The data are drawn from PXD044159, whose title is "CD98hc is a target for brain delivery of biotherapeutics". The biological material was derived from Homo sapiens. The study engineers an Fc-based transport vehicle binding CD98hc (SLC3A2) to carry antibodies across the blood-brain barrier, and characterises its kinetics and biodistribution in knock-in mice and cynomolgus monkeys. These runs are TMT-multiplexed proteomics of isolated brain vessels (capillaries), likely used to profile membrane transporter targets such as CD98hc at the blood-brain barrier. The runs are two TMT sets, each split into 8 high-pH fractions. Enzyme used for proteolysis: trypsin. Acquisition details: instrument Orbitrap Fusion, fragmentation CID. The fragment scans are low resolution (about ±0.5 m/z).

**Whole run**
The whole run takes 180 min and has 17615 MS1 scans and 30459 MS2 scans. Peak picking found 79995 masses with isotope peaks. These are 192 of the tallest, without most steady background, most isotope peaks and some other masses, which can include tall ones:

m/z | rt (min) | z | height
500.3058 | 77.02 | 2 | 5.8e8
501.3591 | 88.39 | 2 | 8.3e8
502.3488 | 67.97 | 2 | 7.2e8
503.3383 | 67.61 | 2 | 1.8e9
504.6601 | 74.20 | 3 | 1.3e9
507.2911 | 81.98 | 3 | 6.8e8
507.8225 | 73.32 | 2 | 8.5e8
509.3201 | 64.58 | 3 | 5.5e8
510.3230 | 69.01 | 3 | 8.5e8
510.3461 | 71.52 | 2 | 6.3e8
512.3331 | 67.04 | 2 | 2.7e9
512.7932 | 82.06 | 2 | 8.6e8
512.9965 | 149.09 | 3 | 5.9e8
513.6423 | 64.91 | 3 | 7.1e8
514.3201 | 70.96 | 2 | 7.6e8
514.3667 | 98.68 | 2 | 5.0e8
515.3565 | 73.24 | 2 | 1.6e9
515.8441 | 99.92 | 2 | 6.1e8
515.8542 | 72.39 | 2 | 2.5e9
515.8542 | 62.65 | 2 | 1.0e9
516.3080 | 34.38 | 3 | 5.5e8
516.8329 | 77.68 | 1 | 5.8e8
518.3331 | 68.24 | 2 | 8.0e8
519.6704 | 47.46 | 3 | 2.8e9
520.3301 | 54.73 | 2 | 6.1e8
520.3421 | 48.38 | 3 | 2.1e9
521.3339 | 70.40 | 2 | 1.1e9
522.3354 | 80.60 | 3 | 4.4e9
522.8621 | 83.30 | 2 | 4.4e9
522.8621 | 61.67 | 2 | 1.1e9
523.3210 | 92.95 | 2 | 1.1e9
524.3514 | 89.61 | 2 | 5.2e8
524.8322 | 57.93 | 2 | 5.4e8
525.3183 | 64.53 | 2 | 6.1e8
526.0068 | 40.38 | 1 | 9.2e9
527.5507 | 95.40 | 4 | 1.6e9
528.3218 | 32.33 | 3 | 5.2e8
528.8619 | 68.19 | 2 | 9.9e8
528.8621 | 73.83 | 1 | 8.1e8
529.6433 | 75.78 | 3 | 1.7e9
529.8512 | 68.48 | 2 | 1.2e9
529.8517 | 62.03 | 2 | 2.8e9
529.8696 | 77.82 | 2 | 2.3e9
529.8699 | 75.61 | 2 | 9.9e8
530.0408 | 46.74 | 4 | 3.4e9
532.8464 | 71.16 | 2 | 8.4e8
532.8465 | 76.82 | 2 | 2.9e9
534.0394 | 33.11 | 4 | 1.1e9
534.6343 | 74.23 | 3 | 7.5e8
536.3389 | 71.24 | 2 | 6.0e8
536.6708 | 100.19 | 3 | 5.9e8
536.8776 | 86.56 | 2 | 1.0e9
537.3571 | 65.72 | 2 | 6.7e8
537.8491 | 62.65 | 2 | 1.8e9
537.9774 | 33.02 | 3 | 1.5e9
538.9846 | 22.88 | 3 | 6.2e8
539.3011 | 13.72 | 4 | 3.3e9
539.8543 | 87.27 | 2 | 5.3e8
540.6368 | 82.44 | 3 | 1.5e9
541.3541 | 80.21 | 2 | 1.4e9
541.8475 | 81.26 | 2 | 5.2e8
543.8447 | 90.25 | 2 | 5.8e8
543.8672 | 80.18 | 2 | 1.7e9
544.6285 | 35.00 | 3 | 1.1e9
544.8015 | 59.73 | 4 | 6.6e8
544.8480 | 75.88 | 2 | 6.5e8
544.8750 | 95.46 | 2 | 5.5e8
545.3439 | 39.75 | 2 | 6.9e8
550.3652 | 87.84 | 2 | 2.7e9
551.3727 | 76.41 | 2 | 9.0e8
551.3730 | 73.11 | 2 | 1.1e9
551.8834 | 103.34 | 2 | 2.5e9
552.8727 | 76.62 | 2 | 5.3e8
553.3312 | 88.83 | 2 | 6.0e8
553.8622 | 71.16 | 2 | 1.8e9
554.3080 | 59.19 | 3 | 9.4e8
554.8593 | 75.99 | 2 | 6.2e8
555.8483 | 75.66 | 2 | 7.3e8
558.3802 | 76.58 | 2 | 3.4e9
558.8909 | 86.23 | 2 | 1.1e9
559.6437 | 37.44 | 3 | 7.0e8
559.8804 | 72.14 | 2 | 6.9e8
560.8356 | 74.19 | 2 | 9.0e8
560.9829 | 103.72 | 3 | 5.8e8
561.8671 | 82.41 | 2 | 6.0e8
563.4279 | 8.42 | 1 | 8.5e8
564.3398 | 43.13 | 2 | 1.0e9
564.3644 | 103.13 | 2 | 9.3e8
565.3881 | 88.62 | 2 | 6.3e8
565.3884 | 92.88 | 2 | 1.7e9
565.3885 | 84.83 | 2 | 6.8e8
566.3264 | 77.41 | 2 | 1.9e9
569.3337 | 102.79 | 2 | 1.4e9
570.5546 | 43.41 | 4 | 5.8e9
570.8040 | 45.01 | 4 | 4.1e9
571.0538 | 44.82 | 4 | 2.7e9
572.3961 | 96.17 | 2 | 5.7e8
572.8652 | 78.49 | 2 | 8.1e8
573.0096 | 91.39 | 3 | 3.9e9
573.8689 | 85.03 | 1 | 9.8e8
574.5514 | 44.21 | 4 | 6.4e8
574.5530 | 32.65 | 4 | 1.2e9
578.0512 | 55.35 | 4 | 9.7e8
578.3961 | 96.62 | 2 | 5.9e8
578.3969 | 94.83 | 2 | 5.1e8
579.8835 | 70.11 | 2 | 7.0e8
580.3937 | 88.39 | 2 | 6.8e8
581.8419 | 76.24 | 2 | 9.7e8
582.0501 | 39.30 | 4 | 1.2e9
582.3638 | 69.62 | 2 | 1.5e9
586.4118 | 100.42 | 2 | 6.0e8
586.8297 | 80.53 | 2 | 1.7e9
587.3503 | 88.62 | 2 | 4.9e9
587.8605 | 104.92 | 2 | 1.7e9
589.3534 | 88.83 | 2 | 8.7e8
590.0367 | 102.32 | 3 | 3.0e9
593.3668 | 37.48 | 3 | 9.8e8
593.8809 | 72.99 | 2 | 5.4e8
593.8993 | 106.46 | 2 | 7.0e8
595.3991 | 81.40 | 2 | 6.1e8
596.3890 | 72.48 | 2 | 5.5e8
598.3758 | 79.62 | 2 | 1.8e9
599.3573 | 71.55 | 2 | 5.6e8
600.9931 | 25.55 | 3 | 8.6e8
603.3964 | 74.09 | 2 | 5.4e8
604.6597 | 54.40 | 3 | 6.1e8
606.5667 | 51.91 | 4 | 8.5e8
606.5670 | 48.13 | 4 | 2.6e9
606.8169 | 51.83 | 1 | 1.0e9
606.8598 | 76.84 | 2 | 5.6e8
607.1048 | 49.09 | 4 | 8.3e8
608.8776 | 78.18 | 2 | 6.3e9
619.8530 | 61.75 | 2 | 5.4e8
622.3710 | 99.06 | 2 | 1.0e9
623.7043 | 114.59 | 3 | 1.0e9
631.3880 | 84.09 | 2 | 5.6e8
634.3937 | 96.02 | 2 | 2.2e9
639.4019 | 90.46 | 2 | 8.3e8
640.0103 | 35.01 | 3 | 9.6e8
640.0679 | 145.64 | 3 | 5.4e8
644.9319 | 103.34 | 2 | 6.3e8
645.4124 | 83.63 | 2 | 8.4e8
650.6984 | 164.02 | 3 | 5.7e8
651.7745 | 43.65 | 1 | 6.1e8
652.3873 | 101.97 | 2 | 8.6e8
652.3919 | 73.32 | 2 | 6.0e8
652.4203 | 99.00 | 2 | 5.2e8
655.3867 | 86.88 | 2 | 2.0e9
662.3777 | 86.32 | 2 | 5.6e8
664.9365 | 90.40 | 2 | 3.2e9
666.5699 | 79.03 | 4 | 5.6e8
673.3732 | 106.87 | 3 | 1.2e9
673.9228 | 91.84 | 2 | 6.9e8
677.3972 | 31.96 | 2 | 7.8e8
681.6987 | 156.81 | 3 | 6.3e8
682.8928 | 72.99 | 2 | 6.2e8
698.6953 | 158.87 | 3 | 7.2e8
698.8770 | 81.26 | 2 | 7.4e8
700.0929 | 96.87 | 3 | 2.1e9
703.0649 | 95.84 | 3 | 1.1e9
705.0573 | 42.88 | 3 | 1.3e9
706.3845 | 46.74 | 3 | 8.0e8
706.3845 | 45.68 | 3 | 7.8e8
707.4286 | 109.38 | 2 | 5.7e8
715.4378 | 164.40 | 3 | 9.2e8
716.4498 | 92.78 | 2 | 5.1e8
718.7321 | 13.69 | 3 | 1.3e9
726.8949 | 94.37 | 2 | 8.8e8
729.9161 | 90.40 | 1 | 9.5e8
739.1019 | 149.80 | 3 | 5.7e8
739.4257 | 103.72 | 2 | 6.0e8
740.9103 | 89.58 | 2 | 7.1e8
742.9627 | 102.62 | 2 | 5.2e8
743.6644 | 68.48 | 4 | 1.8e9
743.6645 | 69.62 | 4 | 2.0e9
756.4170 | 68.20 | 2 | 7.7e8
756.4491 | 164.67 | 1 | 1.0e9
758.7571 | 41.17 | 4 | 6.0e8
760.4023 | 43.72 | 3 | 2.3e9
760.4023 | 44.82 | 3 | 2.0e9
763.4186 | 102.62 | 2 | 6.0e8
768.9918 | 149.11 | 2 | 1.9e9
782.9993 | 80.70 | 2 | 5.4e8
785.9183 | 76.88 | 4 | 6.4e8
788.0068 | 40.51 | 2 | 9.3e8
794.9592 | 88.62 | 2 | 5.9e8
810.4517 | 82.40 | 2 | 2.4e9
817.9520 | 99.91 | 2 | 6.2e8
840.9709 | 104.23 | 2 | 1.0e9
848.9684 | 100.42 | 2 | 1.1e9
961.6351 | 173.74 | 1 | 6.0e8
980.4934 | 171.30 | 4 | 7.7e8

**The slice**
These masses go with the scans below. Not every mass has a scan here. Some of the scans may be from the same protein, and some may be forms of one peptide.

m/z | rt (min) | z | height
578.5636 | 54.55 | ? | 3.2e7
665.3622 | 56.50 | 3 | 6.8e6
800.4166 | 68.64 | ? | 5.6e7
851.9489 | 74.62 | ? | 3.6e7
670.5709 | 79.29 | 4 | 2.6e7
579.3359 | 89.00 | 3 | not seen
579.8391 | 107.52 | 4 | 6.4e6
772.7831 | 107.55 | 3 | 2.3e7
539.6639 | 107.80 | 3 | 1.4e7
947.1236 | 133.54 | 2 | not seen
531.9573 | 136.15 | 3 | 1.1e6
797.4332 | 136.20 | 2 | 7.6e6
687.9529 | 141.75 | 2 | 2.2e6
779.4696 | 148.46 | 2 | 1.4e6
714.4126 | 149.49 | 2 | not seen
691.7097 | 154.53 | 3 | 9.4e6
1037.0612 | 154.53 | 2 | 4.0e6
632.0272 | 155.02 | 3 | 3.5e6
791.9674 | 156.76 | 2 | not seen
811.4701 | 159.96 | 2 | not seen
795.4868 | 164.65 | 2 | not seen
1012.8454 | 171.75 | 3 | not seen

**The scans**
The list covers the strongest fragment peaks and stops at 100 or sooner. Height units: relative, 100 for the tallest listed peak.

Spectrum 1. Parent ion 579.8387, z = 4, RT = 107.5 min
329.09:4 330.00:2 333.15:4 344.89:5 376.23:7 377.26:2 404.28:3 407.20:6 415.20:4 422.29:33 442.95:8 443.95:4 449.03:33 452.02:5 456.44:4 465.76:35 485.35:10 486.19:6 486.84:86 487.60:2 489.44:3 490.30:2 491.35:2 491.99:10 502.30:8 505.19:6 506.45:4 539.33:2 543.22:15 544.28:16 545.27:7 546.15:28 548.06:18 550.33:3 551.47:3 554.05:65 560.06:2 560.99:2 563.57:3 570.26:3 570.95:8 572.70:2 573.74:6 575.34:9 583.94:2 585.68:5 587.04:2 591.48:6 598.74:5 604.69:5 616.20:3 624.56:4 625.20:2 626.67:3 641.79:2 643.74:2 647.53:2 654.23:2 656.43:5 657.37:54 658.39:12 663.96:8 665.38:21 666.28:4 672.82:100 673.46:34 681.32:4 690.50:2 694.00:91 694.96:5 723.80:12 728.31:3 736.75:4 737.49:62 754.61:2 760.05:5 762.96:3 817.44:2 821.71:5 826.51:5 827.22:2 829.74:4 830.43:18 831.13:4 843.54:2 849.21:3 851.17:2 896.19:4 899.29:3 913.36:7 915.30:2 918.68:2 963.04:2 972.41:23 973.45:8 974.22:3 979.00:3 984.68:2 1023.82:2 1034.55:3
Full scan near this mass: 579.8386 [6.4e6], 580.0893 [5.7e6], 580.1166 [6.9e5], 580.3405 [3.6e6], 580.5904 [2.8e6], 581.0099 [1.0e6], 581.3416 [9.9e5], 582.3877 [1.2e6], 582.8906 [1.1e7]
Assigned peaks: y1+ (376.23), y2+ (505.19), y6+ (972.41), y6++ (486.84), y8++ (694.00), y9++ (737.49), y9+++ (491.99), y10++ (830.43), y10+++ (554.05), b4+ (544.28), b5+ (657.37), b6+ (843.54), b6++ (422.29), b7++ (465.76), b9++ (672.82), b8-H2O++ (485.35), b9-H2O++ (663.96), y3+ or y7++ (665.38), precursor-H2O++++ (575.34), y1+ isotope (377.26), b4+ isotope (545.27), b5+ isotope (658.39), y6+ isotope (973.45)
ID: (+229.16)-GSVAIWSGK(+229.16)PPIC(+57.02)EK(+229.16)
Confidence in the match: firm
Source protein: Membrane cofactor protein (CD46, P15529)

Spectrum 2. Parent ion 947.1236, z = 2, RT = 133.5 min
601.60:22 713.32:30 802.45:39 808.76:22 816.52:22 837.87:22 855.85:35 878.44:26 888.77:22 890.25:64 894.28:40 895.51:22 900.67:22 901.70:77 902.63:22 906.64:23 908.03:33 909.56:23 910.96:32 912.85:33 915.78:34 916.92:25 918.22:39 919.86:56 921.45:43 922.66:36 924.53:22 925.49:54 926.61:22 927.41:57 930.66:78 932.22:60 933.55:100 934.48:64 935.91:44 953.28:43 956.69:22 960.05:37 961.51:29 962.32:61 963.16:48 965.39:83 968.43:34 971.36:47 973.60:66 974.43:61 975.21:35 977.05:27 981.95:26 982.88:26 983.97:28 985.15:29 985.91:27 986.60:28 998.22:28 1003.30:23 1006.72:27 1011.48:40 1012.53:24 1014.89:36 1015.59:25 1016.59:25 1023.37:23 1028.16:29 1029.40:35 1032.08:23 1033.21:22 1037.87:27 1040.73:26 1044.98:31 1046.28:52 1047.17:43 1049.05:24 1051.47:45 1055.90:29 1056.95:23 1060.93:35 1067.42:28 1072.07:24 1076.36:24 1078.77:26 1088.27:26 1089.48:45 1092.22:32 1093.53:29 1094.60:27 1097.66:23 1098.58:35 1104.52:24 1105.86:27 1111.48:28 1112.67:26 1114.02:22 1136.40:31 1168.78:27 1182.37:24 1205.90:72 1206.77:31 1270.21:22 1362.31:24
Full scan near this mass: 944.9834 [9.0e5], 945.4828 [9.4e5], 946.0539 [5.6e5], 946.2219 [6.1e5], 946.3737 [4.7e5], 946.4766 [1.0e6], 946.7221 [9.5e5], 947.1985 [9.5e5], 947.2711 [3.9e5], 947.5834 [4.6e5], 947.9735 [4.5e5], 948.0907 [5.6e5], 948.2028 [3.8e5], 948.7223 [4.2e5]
Assigned peaks: none made
ID: no peptide assigned

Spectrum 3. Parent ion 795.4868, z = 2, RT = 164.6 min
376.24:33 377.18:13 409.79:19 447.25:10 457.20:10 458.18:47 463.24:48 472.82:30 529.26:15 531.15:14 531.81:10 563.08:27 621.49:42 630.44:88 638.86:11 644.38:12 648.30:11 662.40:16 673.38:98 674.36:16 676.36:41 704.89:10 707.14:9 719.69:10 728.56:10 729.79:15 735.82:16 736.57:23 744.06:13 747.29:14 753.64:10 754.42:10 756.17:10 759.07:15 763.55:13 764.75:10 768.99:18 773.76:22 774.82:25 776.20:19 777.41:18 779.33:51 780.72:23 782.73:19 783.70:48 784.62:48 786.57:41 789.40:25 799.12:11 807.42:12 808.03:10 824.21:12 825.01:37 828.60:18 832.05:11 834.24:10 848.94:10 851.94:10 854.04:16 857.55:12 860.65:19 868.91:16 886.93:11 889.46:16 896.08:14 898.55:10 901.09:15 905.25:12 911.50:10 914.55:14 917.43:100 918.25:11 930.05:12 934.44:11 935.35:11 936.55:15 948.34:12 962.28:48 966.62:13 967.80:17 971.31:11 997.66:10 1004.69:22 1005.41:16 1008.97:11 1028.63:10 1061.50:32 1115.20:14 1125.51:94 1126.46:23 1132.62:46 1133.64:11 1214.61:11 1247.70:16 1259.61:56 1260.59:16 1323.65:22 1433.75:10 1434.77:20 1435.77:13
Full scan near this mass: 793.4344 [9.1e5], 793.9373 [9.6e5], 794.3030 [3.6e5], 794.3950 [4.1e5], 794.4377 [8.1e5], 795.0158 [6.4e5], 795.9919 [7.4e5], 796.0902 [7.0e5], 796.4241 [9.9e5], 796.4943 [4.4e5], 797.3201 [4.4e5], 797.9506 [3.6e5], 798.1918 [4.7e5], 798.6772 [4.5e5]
Assigned peaks: none made
ID: no confident match

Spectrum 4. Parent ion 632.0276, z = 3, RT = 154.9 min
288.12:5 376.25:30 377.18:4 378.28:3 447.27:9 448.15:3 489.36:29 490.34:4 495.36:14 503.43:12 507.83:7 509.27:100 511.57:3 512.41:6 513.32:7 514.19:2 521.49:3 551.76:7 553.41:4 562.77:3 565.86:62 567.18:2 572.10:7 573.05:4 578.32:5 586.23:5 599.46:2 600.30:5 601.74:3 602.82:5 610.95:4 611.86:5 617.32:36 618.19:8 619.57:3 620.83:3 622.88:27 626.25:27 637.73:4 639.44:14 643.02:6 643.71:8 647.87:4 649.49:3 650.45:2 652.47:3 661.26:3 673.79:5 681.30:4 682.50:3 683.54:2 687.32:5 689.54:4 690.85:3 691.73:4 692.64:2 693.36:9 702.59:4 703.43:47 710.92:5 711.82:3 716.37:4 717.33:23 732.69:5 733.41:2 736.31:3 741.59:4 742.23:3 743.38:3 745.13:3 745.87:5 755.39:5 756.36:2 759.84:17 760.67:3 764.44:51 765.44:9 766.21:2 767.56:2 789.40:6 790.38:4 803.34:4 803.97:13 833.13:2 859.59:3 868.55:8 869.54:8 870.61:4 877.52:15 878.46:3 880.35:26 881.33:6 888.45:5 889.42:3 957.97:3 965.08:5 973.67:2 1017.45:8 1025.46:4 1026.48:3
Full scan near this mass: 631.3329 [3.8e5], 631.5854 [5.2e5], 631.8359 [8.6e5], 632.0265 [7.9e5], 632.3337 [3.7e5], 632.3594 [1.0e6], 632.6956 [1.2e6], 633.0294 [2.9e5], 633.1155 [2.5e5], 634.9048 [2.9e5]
Assigned peaks: y1+ (376.25), y2+ (489.36), y3+ (617.32), y4+ (764.44), y5+ (877.52), b3+ (586.23), b4+ (717.33), b5+ (880.35), b6+ (1017.45), b6++ (509.27), b7++ (565.86), b8++ (639.44), b9++ (703.43), b10++ (759.84), precursor-H2O+++ (626.25), y1+ isotope (377.18), y2+ isotope (490.34), y3+ isotope (618.19), y4+ isotope (765.44), y5+ isotope (878.46), b5+ isotope (881.33)
ID: (+229.16)-LENMYHLFQLK(+229.16)
Confidence in the match: firm
Source protein: Spectrin beta chain, erythrocytic (SPTB, P11277)

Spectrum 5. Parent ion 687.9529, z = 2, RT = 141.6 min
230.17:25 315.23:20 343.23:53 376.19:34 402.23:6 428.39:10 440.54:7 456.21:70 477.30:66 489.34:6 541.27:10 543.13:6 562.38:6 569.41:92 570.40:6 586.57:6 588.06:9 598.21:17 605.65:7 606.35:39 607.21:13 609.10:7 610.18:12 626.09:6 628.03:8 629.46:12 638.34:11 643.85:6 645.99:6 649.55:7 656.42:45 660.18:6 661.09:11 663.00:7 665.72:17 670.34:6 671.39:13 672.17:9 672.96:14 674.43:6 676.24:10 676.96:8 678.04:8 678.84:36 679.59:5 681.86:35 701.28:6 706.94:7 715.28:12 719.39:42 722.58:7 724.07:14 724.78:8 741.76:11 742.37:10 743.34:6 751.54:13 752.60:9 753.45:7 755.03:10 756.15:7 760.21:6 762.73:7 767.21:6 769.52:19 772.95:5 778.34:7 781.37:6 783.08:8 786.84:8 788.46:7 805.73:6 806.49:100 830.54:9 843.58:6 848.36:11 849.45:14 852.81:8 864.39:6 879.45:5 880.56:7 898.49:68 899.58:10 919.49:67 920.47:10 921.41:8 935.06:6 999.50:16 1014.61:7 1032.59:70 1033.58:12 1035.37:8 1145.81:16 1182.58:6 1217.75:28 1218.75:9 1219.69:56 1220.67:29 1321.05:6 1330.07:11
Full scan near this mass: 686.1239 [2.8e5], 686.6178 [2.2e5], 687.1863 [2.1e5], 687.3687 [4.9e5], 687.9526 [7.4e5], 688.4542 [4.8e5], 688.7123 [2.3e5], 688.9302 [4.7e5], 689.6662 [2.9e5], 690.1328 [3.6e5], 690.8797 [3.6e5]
Assigned peaks: y1+ (376.19), y2+ (477.30), y3+ (606.35), y4+ (719.39), y5+ (806.49), y6+ (919.49), y7+ (1032.59), b1+ (343.23), b2+ (456.21), b3+ (569.41), b4+ (656.42), b5+ (769.52), b6+ (898.49), b7+ (999.50), y5-H2O+ (788.46), y7-H2O+ (1014.61), b4-H2O+ (638.34), b5-H2O+ (751.54), b6-H2O+ (880.56), a1+ (315.23), a2+ (428.39), a3+ (541.27), precursor-H2O++ (678.84), b3+ isotope (570.40), y3+ isotope (607.21), b6+ isotope (899.58), y6+ isotope (920.47), y7+ isotope (1033.58)
ID: (+229.16)-LLLSLETK(+229.16)
Confidence in the match: firm
Source protein: Dysferlin (DYSF, O75923)

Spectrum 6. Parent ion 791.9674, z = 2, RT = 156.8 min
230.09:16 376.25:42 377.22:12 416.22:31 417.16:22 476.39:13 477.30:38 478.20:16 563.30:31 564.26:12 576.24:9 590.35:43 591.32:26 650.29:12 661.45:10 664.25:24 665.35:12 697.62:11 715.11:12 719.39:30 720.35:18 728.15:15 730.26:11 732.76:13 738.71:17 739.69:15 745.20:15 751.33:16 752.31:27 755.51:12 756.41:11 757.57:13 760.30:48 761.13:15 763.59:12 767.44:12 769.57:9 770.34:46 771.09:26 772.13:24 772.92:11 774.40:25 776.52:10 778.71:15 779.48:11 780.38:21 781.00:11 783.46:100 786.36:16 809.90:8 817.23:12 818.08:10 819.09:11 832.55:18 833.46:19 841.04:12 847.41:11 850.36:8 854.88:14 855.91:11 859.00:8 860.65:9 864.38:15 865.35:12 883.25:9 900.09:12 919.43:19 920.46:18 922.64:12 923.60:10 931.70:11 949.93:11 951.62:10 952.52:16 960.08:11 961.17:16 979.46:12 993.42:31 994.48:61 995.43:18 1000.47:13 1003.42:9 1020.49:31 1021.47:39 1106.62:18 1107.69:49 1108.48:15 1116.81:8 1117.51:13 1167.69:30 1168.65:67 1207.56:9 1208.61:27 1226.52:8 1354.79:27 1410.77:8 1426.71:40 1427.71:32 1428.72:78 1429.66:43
Assigned peaks: y1+ (376.25), y2+ (477.30), y3+ (590.35), y4+ (719.39), y5+ (832.55), y6+ (919.43), y7+ (1020.49), y8+ (1167.69), b1+ (416.22), b2+ (563.30), b3+ (664.25), b4+ (751.33), b5+ (864.38), b6+ (993.42), b7+ (1106.62), b8+ (1207.56), y1+ isotope (377.22), y2+ isotope (478.20), b2+ isotope (564.26), b3+ isotope (665.35)
ID: (+229.16)-WFTSLELTK(+229.16)
Confidence in the match: firm
Source protein: Wolframin (WFS1, O76024)

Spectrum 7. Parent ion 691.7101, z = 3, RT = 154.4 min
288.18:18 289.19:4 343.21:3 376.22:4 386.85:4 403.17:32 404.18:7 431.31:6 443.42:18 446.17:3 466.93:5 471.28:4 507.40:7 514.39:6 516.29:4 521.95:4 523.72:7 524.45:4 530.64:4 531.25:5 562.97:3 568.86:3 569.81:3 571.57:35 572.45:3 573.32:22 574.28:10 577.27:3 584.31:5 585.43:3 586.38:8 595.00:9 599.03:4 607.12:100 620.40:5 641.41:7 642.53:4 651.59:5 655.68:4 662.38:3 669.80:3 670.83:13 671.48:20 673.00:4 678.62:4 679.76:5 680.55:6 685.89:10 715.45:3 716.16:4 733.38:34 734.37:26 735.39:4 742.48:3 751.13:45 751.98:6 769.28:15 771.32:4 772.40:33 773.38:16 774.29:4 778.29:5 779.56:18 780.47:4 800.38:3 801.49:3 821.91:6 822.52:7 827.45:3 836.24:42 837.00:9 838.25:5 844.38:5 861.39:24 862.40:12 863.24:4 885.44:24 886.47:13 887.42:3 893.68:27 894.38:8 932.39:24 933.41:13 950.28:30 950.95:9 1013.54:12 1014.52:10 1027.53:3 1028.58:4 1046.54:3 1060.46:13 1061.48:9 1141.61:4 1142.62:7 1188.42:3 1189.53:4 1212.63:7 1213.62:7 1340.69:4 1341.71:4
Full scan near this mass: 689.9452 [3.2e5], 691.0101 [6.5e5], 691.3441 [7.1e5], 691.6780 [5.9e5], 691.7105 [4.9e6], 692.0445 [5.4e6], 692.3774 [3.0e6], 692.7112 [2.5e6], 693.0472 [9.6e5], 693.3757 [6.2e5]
Assigned peaks: y2+ (288.18), y3+ (403.17), y4+ (516.29), y5+ (573.32), y6+ (733.38), y7+ (861.39), y8+ (932.39), y9+ (1060.46), y10++ (595.00), b1+ (343.21), b2+ (471.28), b3+ (584.31), b4+ (641.41), b5+ (772.40), b6+ (885.44), b7+ (1013.54), b8+ (1141.61), b8++ (571.57), b9+ (1212.63), b9++ (607.12), b10+ (1340.69), b10++ (670.83), b11++ (751.13), b12++ (779.56), b13++ (836.24), b14++ (893.68), b15++ (950.28), y7-NH3+ (844.38), precursor-H2O+++ (685.89), y3+ isotope (404.18), y5+ isotope (574.28), b4+ isotope (642.53), b5+ isotope (773.38), y7+ isotope (862.40), b6+ isotope (886.47), y8+ isotope (933.41), b7+ isotope (1014.52), y9+ isotope (1061.48), b9+ isotope (1213.62)
ID: (+229.16)-LQLGMLQQAQC(+57.02)GLDLR
Confidence in the match: firm
Source protein: Sushi repeat-containing protein SRPX (SRPX, P78539)

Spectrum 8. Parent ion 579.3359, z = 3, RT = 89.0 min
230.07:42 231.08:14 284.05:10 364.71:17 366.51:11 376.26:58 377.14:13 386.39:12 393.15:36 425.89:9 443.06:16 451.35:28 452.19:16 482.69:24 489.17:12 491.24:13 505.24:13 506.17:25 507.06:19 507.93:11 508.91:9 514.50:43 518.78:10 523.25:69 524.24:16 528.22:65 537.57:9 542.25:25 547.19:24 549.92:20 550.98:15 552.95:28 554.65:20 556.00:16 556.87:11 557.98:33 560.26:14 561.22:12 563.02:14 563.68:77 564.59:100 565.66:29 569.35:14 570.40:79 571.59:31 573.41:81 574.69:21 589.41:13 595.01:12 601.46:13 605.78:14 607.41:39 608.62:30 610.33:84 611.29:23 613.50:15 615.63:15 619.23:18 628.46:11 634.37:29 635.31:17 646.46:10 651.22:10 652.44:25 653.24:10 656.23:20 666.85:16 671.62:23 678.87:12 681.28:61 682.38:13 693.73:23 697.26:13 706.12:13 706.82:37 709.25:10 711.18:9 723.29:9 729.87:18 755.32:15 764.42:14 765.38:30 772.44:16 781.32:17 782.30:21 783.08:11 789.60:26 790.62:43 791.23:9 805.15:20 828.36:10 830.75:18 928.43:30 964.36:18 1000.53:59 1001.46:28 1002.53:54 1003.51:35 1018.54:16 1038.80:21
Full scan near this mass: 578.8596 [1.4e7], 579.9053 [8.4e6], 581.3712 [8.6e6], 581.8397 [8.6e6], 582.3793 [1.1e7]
Assigned peaks: y1+ (376.26), y2+ (523.25), y3+ (610.33), y4+ (681.28), y6+ (964.36), y6++ (482.69), b5+ (772.44), b7++ (528.22), b8++ (563.68), b9++ (607.41), precursor-H2O+++ (573.41), y1+ isotope (377.14), y2+ isotope (524.24), y4+ isotope (682.38)
ID: (+229.16)-REGVTPWASFK(+229.16)
Confidence in the match: firm
Source protein: A-kinase anchor protein 12 (AKAP12, Q02952)

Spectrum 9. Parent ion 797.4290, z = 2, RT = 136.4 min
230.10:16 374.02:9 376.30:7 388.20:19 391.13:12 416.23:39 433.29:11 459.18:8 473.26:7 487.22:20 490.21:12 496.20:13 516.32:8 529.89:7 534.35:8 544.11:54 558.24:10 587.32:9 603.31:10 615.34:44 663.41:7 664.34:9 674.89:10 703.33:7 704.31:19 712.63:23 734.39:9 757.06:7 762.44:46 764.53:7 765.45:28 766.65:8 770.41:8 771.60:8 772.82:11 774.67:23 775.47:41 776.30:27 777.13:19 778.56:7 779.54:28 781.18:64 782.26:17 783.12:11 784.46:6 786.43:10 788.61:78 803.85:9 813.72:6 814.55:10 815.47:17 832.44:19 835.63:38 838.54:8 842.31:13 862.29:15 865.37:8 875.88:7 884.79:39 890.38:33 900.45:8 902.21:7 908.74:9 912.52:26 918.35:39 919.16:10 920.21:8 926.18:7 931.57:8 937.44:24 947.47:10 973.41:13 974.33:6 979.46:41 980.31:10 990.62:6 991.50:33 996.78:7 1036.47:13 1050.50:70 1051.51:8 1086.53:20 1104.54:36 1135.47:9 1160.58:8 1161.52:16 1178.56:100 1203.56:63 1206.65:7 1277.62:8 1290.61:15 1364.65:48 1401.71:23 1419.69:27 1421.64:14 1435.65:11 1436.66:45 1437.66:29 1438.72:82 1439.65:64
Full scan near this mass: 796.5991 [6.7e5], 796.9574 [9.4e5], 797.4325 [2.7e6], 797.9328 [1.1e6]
Assigned peaks: y3+ (391.13), y4+ (490.21), y5+ (603.31), y6+ (704.31), y7+ (832.44), y8+ (979.46), y9+ (1050.50), y10+ (1178.56), b1+ (416.23), b2+ (544.11), b3+ (615.34), b4+ (762.44), b5+ (890.38), b6+ (991.50), b7+ (1104.54), b8+ (1203.56), b9+ (1290.61), b10+ (1419.69), y4-NH3+ (473.26), y10-H2O+ (1160.58), y10-NH3+ (1161.52), b6-H2O+ (973.41), b7-H2O+ (1086.53), b10-H2O+ (1401.71), a1+ (388.20), a2+ (516.32), a3+ (587.32), a4+ (734.39), precursor-H2O++ (788.61), b6-H2O+ isotope (974.33), y8+ isotope (980.31), y9+ isotope (1051.51)
ID: (+229.16)-WQAFQTLVSER
Confidence in the match: firm
Source protein: Spectrin beta chain, erythrocytic (SPTB, P11277)

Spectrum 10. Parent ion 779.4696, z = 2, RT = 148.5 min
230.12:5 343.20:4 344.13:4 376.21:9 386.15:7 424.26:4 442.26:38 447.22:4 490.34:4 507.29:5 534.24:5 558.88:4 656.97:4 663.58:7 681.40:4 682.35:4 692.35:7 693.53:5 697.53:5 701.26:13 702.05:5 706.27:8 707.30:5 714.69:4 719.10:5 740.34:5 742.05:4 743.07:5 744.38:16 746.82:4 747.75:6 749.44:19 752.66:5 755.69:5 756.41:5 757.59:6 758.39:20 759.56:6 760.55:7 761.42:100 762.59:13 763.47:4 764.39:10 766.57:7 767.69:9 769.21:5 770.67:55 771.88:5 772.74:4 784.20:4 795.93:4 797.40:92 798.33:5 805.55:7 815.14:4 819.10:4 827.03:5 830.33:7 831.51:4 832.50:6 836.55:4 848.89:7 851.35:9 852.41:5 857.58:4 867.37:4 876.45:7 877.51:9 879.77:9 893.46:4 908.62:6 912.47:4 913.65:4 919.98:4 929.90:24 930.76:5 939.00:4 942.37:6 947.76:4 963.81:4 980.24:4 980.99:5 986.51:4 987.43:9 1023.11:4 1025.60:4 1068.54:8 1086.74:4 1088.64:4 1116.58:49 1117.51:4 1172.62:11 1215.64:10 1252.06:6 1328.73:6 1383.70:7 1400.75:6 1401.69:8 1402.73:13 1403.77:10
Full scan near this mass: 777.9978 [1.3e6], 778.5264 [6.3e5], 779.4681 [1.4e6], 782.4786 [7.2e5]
Assigned peaks: y4+ (442.26), y7+ (797.40), y8+ (912.47), y9+ (1025.60), y10+ (1172.62), b1+ (386.15), b4+ (761.42), b6+ (987.43), b7+ (1116.58), b10+ (1383.70), y4-H2O+ (424.26), b4-NH3+ (744.38), a7+ (1088.64), precursor-H2O++ (770.67), b4+ isotope (762.59), y7+ isotope (798.33), b7+ isotope (1117.51)
ID: (+229.16)-RFLDLLEPLGR
Confidence in the match: firm
Source protein: Spectrin beta chain, erythrocytic (SPTB, P11277)

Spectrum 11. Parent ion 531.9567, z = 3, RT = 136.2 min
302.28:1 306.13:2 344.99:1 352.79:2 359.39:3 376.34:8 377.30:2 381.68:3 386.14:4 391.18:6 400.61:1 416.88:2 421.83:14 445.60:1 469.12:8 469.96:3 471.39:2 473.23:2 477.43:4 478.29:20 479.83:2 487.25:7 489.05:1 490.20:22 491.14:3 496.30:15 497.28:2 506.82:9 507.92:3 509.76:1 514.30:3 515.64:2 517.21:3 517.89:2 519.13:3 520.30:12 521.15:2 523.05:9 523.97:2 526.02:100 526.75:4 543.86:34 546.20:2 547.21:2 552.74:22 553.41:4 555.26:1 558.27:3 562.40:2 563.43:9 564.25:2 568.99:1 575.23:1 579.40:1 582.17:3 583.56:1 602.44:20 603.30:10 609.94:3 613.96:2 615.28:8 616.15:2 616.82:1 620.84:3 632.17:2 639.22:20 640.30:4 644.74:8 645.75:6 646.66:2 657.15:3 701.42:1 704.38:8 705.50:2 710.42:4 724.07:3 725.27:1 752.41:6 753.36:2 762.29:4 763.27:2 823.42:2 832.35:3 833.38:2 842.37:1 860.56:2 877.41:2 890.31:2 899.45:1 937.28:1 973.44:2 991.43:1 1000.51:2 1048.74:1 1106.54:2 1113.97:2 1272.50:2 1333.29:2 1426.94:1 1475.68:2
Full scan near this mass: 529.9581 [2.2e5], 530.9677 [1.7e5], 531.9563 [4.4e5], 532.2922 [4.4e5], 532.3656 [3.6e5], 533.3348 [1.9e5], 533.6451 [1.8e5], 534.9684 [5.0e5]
The same neutral mass as scan 9, at another charge and at about the same time. Recurring here: scan 9's b3+, b4+, y3+, y4+, y6+ and y7+.
Assigned peaks: y3+ (391.18), y4+ (490.20), y6+ (704.38), y6++ (352.79), y7+ (832.35), y7++ (416.88), b3+ (615.28), b4+ (762.29), b6++ (496.30), b7++ (552.74), b8++ (602.44), b10++ (710.42), b6-H2O+ (973.44), b6-H2O++ (487.25), b7-H2O++ (543.86), y4+ isotope (491.14), b3+ isotope (616.15), y6+ isotope (705.50), b4+ isotope (763.27), y7+ isotope (833.38)
ID: (+229.16)-WQAFQTLVSER
Confidence in the match: firm
Source protein: Spectrin beta chain, erythrocytic (SPTB, P11277)

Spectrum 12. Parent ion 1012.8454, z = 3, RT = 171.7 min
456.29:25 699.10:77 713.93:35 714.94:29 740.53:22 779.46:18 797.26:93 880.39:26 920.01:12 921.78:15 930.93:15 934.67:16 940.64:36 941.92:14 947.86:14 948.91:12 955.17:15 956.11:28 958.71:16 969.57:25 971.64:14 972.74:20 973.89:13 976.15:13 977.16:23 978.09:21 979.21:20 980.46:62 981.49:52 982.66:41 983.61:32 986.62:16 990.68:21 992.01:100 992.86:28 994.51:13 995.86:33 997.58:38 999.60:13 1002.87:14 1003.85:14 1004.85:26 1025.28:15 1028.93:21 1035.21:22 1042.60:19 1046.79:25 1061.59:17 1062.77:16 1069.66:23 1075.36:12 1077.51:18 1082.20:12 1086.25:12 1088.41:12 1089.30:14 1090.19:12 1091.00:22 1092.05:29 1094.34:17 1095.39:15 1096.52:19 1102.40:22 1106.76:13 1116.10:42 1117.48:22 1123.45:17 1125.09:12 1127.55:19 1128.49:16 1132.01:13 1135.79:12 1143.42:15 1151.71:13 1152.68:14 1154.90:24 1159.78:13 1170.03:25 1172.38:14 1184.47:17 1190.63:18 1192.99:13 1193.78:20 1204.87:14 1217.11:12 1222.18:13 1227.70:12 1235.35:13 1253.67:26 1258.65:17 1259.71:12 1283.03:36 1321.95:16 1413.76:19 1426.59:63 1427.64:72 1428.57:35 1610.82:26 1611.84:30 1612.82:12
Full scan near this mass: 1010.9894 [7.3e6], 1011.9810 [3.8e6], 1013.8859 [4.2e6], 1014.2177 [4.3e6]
Assigned peaks: y6+ (980.46), y7+ (1127.55), y8+ (1258.65), y10+ (1426.59), y10++ (713.93), y14++ (934.67), b12+ (1610.82), b16++ (1028.93), b17++ (1077.51), y7+ isotope (1128.49), y8+ isotope (1259.71), b12+ isotope (1611.84)
ID: (+229.16)-TANPQWNQNITLPAMFPSMC(+57.02)EK(+229.16)
Confidence in the match: tentative
Source protein: Dysferlin (DYSF, O75923), if the peptide is right

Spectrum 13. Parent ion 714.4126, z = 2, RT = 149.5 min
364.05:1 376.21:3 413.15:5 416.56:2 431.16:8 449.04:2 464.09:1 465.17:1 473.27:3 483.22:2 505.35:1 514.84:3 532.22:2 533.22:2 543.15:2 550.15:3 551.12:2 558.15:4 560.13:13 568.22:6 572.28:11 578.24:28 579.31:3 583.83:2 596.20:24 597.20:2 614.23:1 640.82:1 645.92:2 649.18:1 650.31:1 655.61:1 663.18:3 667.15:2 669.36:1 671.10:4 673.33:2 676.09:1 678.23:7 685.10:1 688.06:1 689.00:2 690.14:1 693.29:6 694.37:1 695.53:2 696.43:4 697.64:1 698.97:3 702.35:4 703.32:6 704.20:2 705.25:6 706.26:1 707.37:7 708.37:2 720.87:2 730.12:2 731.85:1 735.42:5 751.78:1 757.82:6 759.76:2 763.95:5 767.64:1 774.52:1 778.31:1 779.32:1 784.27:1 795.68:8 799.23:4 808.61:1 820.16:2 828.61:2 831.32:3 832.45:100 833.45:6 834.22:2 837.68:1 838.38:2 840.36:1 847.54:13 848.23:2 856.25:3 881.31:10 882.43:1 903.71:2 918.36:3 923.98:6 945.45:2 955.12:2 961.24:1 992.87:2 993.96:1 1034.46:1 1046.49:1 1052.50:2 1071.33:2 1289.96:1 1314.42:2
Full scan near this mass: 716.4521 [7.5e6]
Assigned peaks: y1+ (376.21), y3+ (572.28), y4+ (735.42), y5+ (832.45), y6+ (945.45), y6++ (473.27), b5+ (596.20), b6+ (693.29), b7+ (856.25), b5-H2O+ (578.24), a5+ (568.22), b5-H2O+ isotope (579.31), b5+ isotope (597.20), b6+ isotope (694.37), y5+ isotope (833.45)
ID: FSFTLPYPVK(+229.16)
Confidence in the match: firm
Source protein: Very-long-chain (3R)-3-hydroxyacyl-CoA dehydratase 3 (HACD3, Q9P035)

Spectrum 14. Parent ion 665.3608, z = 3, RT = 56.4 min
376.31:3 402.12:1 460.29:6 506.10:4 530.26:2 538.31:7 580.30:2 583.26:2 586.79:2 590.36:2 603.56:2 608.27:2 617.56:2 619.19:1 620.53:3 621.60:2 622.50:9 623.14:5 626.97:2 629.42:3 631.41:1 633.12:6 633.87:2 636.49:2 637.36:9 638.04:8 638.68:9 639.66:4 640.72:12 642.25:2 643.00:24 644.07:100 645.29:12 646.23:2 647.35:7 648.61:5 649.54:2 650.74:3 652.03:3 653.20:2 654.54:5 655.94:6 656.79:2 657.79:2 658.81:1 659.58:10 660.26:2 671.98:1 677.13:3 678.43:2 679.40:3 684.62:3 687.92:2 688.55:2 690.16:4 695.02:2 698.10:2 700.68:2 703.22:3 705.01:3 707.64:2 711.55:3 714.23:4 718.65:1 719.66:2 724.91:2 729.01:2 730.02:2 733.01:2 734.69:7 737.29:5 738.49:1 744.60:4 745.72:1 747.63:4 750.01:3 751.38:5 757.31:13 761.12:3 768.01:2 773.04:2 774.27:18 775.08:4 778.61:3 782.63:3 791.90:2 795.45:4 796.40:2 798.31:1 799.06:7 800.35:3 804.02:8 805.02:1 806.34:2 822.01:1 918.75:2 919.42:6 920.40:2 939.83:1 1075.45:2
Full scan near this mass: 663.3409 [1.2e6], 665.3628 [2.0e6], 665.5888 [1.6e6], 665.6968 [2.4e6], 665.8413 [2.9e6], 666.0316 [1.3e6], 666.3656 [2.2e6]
Assigned peaks: y4+ (637.36), y5+ (751.38), y7+ (919.42), b3+ (643.00), b9++ (622.50), precursor-H2O+++ (659.58), y7+ isotope (920.40)
ID: (+229.16)-RC(+57.02)PTLAM(+15.99)PANGGFK(+229.16)
Confidence in the match: firm
Source protein: Sushi repeat-containing protein SRPX (SRPX, P78539)

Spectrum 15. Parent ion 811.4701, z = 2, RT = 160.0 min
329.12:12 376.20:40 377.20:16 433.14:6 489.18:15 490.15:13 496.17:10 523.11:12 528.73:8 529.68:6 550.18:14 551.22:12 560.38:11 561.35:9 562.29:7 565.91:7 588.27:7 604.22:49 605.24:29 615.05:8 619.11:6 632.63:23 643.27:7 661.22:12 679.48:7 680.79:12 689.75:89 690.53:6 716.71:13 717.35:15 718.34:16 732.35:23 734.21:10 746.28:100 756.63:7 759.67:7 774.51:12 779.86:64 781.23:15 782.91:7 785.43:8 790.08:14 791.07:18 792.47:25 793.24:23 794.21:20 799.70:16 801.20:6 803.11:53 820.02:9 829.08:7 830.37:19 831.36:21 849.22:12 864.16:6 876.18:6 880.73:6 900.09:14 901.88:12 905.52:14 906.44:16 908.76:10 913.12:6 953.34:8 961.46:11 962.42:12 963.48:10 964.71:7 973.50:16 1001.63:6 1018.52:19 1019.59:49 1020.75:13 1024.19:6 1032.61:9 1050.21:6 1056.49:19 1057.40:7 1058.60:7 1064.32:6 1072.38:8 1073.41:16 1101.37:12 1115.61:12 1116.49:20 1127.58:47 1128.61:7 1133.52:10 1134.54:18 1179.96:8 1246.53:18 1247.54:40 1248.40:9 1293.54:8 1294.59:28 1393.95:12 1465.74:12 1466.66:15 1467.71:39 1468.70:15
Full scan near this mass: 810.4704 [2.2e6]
Assigned peaks: y1+ (376.20), y3+ (560.38), y5+ (792.47), y6+ (905.52), y7+ (1018.52), y9+ (1293.54), b1+ (329.12), b3+ (604.22), b4+ (717.35), b5+ (830.37), b6+ (961.46), b9+ (1246.53), y4-H2O+ (643.27), y7-NH3+ (1001.63), b2+ or y2+ (489.18), b8+ or y8+ (1133.52)
ID: (+229.16)-VC(+57.02)DLIMTAIK(+229.16)
Confidence in the match: good
Source protein: E3 ubiquitin-protein ligase HUWE1 (HUWE1, Q7Z6Z7)

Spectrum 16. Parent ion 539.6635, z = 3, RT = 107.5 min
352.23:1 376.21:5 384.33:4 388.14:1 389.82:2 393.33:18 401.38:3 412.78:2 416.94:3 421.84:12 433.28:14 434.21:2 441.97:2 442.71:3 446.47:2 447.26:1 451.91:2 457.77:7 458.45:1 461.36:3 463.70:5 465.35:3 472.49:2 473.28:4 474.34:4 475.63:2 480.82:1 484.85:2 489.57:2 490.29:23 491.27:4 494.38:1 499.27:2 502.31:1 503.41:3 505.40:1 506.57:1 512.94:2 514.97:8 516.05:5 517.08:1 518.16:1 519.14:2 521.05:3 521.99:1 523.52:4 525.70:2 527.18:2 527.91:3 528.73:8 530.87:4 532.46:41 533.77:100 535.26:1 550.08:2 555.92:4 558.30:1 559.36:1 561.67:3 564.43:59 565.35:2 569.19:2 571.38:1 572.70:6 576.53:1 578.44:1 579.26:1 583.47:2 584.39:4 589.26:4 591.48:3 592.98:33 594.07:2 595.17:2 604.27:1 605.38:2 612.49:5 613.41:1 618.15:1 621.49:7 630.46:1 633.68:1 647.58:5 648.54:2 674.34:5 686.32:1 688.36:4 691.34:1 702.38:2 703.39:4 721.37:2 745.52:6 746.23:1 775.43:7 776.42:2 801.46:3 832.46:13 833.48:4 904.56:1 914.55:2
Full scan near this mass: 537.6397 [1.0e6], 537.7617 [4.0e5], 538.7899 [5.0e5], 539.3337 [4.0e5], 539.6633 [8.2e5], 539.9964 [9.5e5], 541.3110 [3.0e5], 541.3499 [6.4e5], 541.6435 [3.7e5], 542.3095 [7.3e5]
Assigned peaks: y1+ (376.21), y2+ (433.28), y3+ (490.29), y4+ (589.26), y5+ (703.39), b6+ (801.46), b8++ (514.97), b9++ (564.43), b10++ (592.98), precursor-H2O+++ (533.77), y2+ isotope (434.21), y3+ isotope (491.27)
ID: (+229.16)-ASSLNVLNVGGK(+229.16)
Confidence in the match: firm
Source protein: Isoform J of Kinesin light chain 1 (KLC1, Q07866-4) (or a close relative)

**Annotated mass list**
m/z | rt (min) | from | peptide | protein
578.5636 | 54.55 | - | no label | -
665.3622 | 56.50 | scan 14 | (+229.16)-RC(+57.02)PTLAM(+15.99)PANGGFK(+229.16) | SRPX
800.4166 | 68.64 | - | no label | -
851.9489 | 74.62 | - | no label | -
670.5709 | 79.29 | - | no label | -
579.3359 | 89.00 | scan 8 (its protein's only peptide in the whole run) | (+229.16)-REGVTPWASFK(+229.16) | AKAP12 (rests on one peptide)
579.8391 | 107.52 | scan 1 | (+229.16)-GSVAIWSGK(+229.16)PPIC(+57.02)EK(+229.16) | CD46
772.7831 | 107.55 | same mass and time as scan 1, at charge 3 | (+229.16)-GSVAIWSGK(+229.16)PPIC(+57.02)EK(+229.16) | CD46
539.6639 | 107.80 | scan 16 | (+229.16)-ASSLNVLNVGGK(+229.16) | KLC1 (or a close relative)
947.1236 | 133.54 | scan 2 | no label | -
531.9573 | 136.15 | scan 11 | (+229.16)-WQAFQTLVSER | SPTB
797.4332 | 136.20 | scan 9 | (+229.16)-WQAFQTLVSER | SPTB
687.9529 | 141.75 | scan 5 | (+229.16)-LLLSLETK(+229.16) | DYSF
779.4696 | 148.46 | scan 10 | (+229.16)-RFLDLLEPLGR | SPTB
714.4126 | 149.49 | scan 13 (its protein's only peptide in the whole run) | FSFTLPYPVK(+229.16) | HACD3 (rests on one peptide)
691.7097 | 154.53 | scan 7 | (+229.16)-LQLGMLQQAQC(+57.02)GLDLR | SRPX
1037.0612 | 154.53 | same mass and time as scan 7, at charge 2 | (+229.16)-LQLGMLQQAQC(+57.02)GLDLR | SRPX
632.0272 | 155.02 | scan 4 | (+229.16)-LENMYHLFQLK(+229.16) | SPTB
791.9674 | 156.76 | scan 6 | (+229.16)-WFTSLELTK(+229.16) | WFS1
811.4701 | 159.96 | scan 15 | (+229.16)-VC(+57.02)DLIMTAIK(+229.16) | HUWE1
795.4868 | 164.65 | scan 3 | no label | -
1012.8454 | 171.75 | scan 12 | (+229.16)-TANPQWNQNITLPAMFPSMC(+57.02)EK(+229.16) (uncertain) | DYSF, if the peptide is right

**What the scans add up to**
- Scans 4, 9, 10 and 11: 3 peptides of Spectrin beta chain, erythrocytic (SPTB, P11277). These scans cover residues 936-946, 1459-1469 and 1686-1696 of its 2137 residues.
- Scans 7 and 14: 2 peptides of Sushi repeat-containing protein SRPX (SRPX, P78539). These scans cover residues 119-132 and 357-372 of its 464 residues.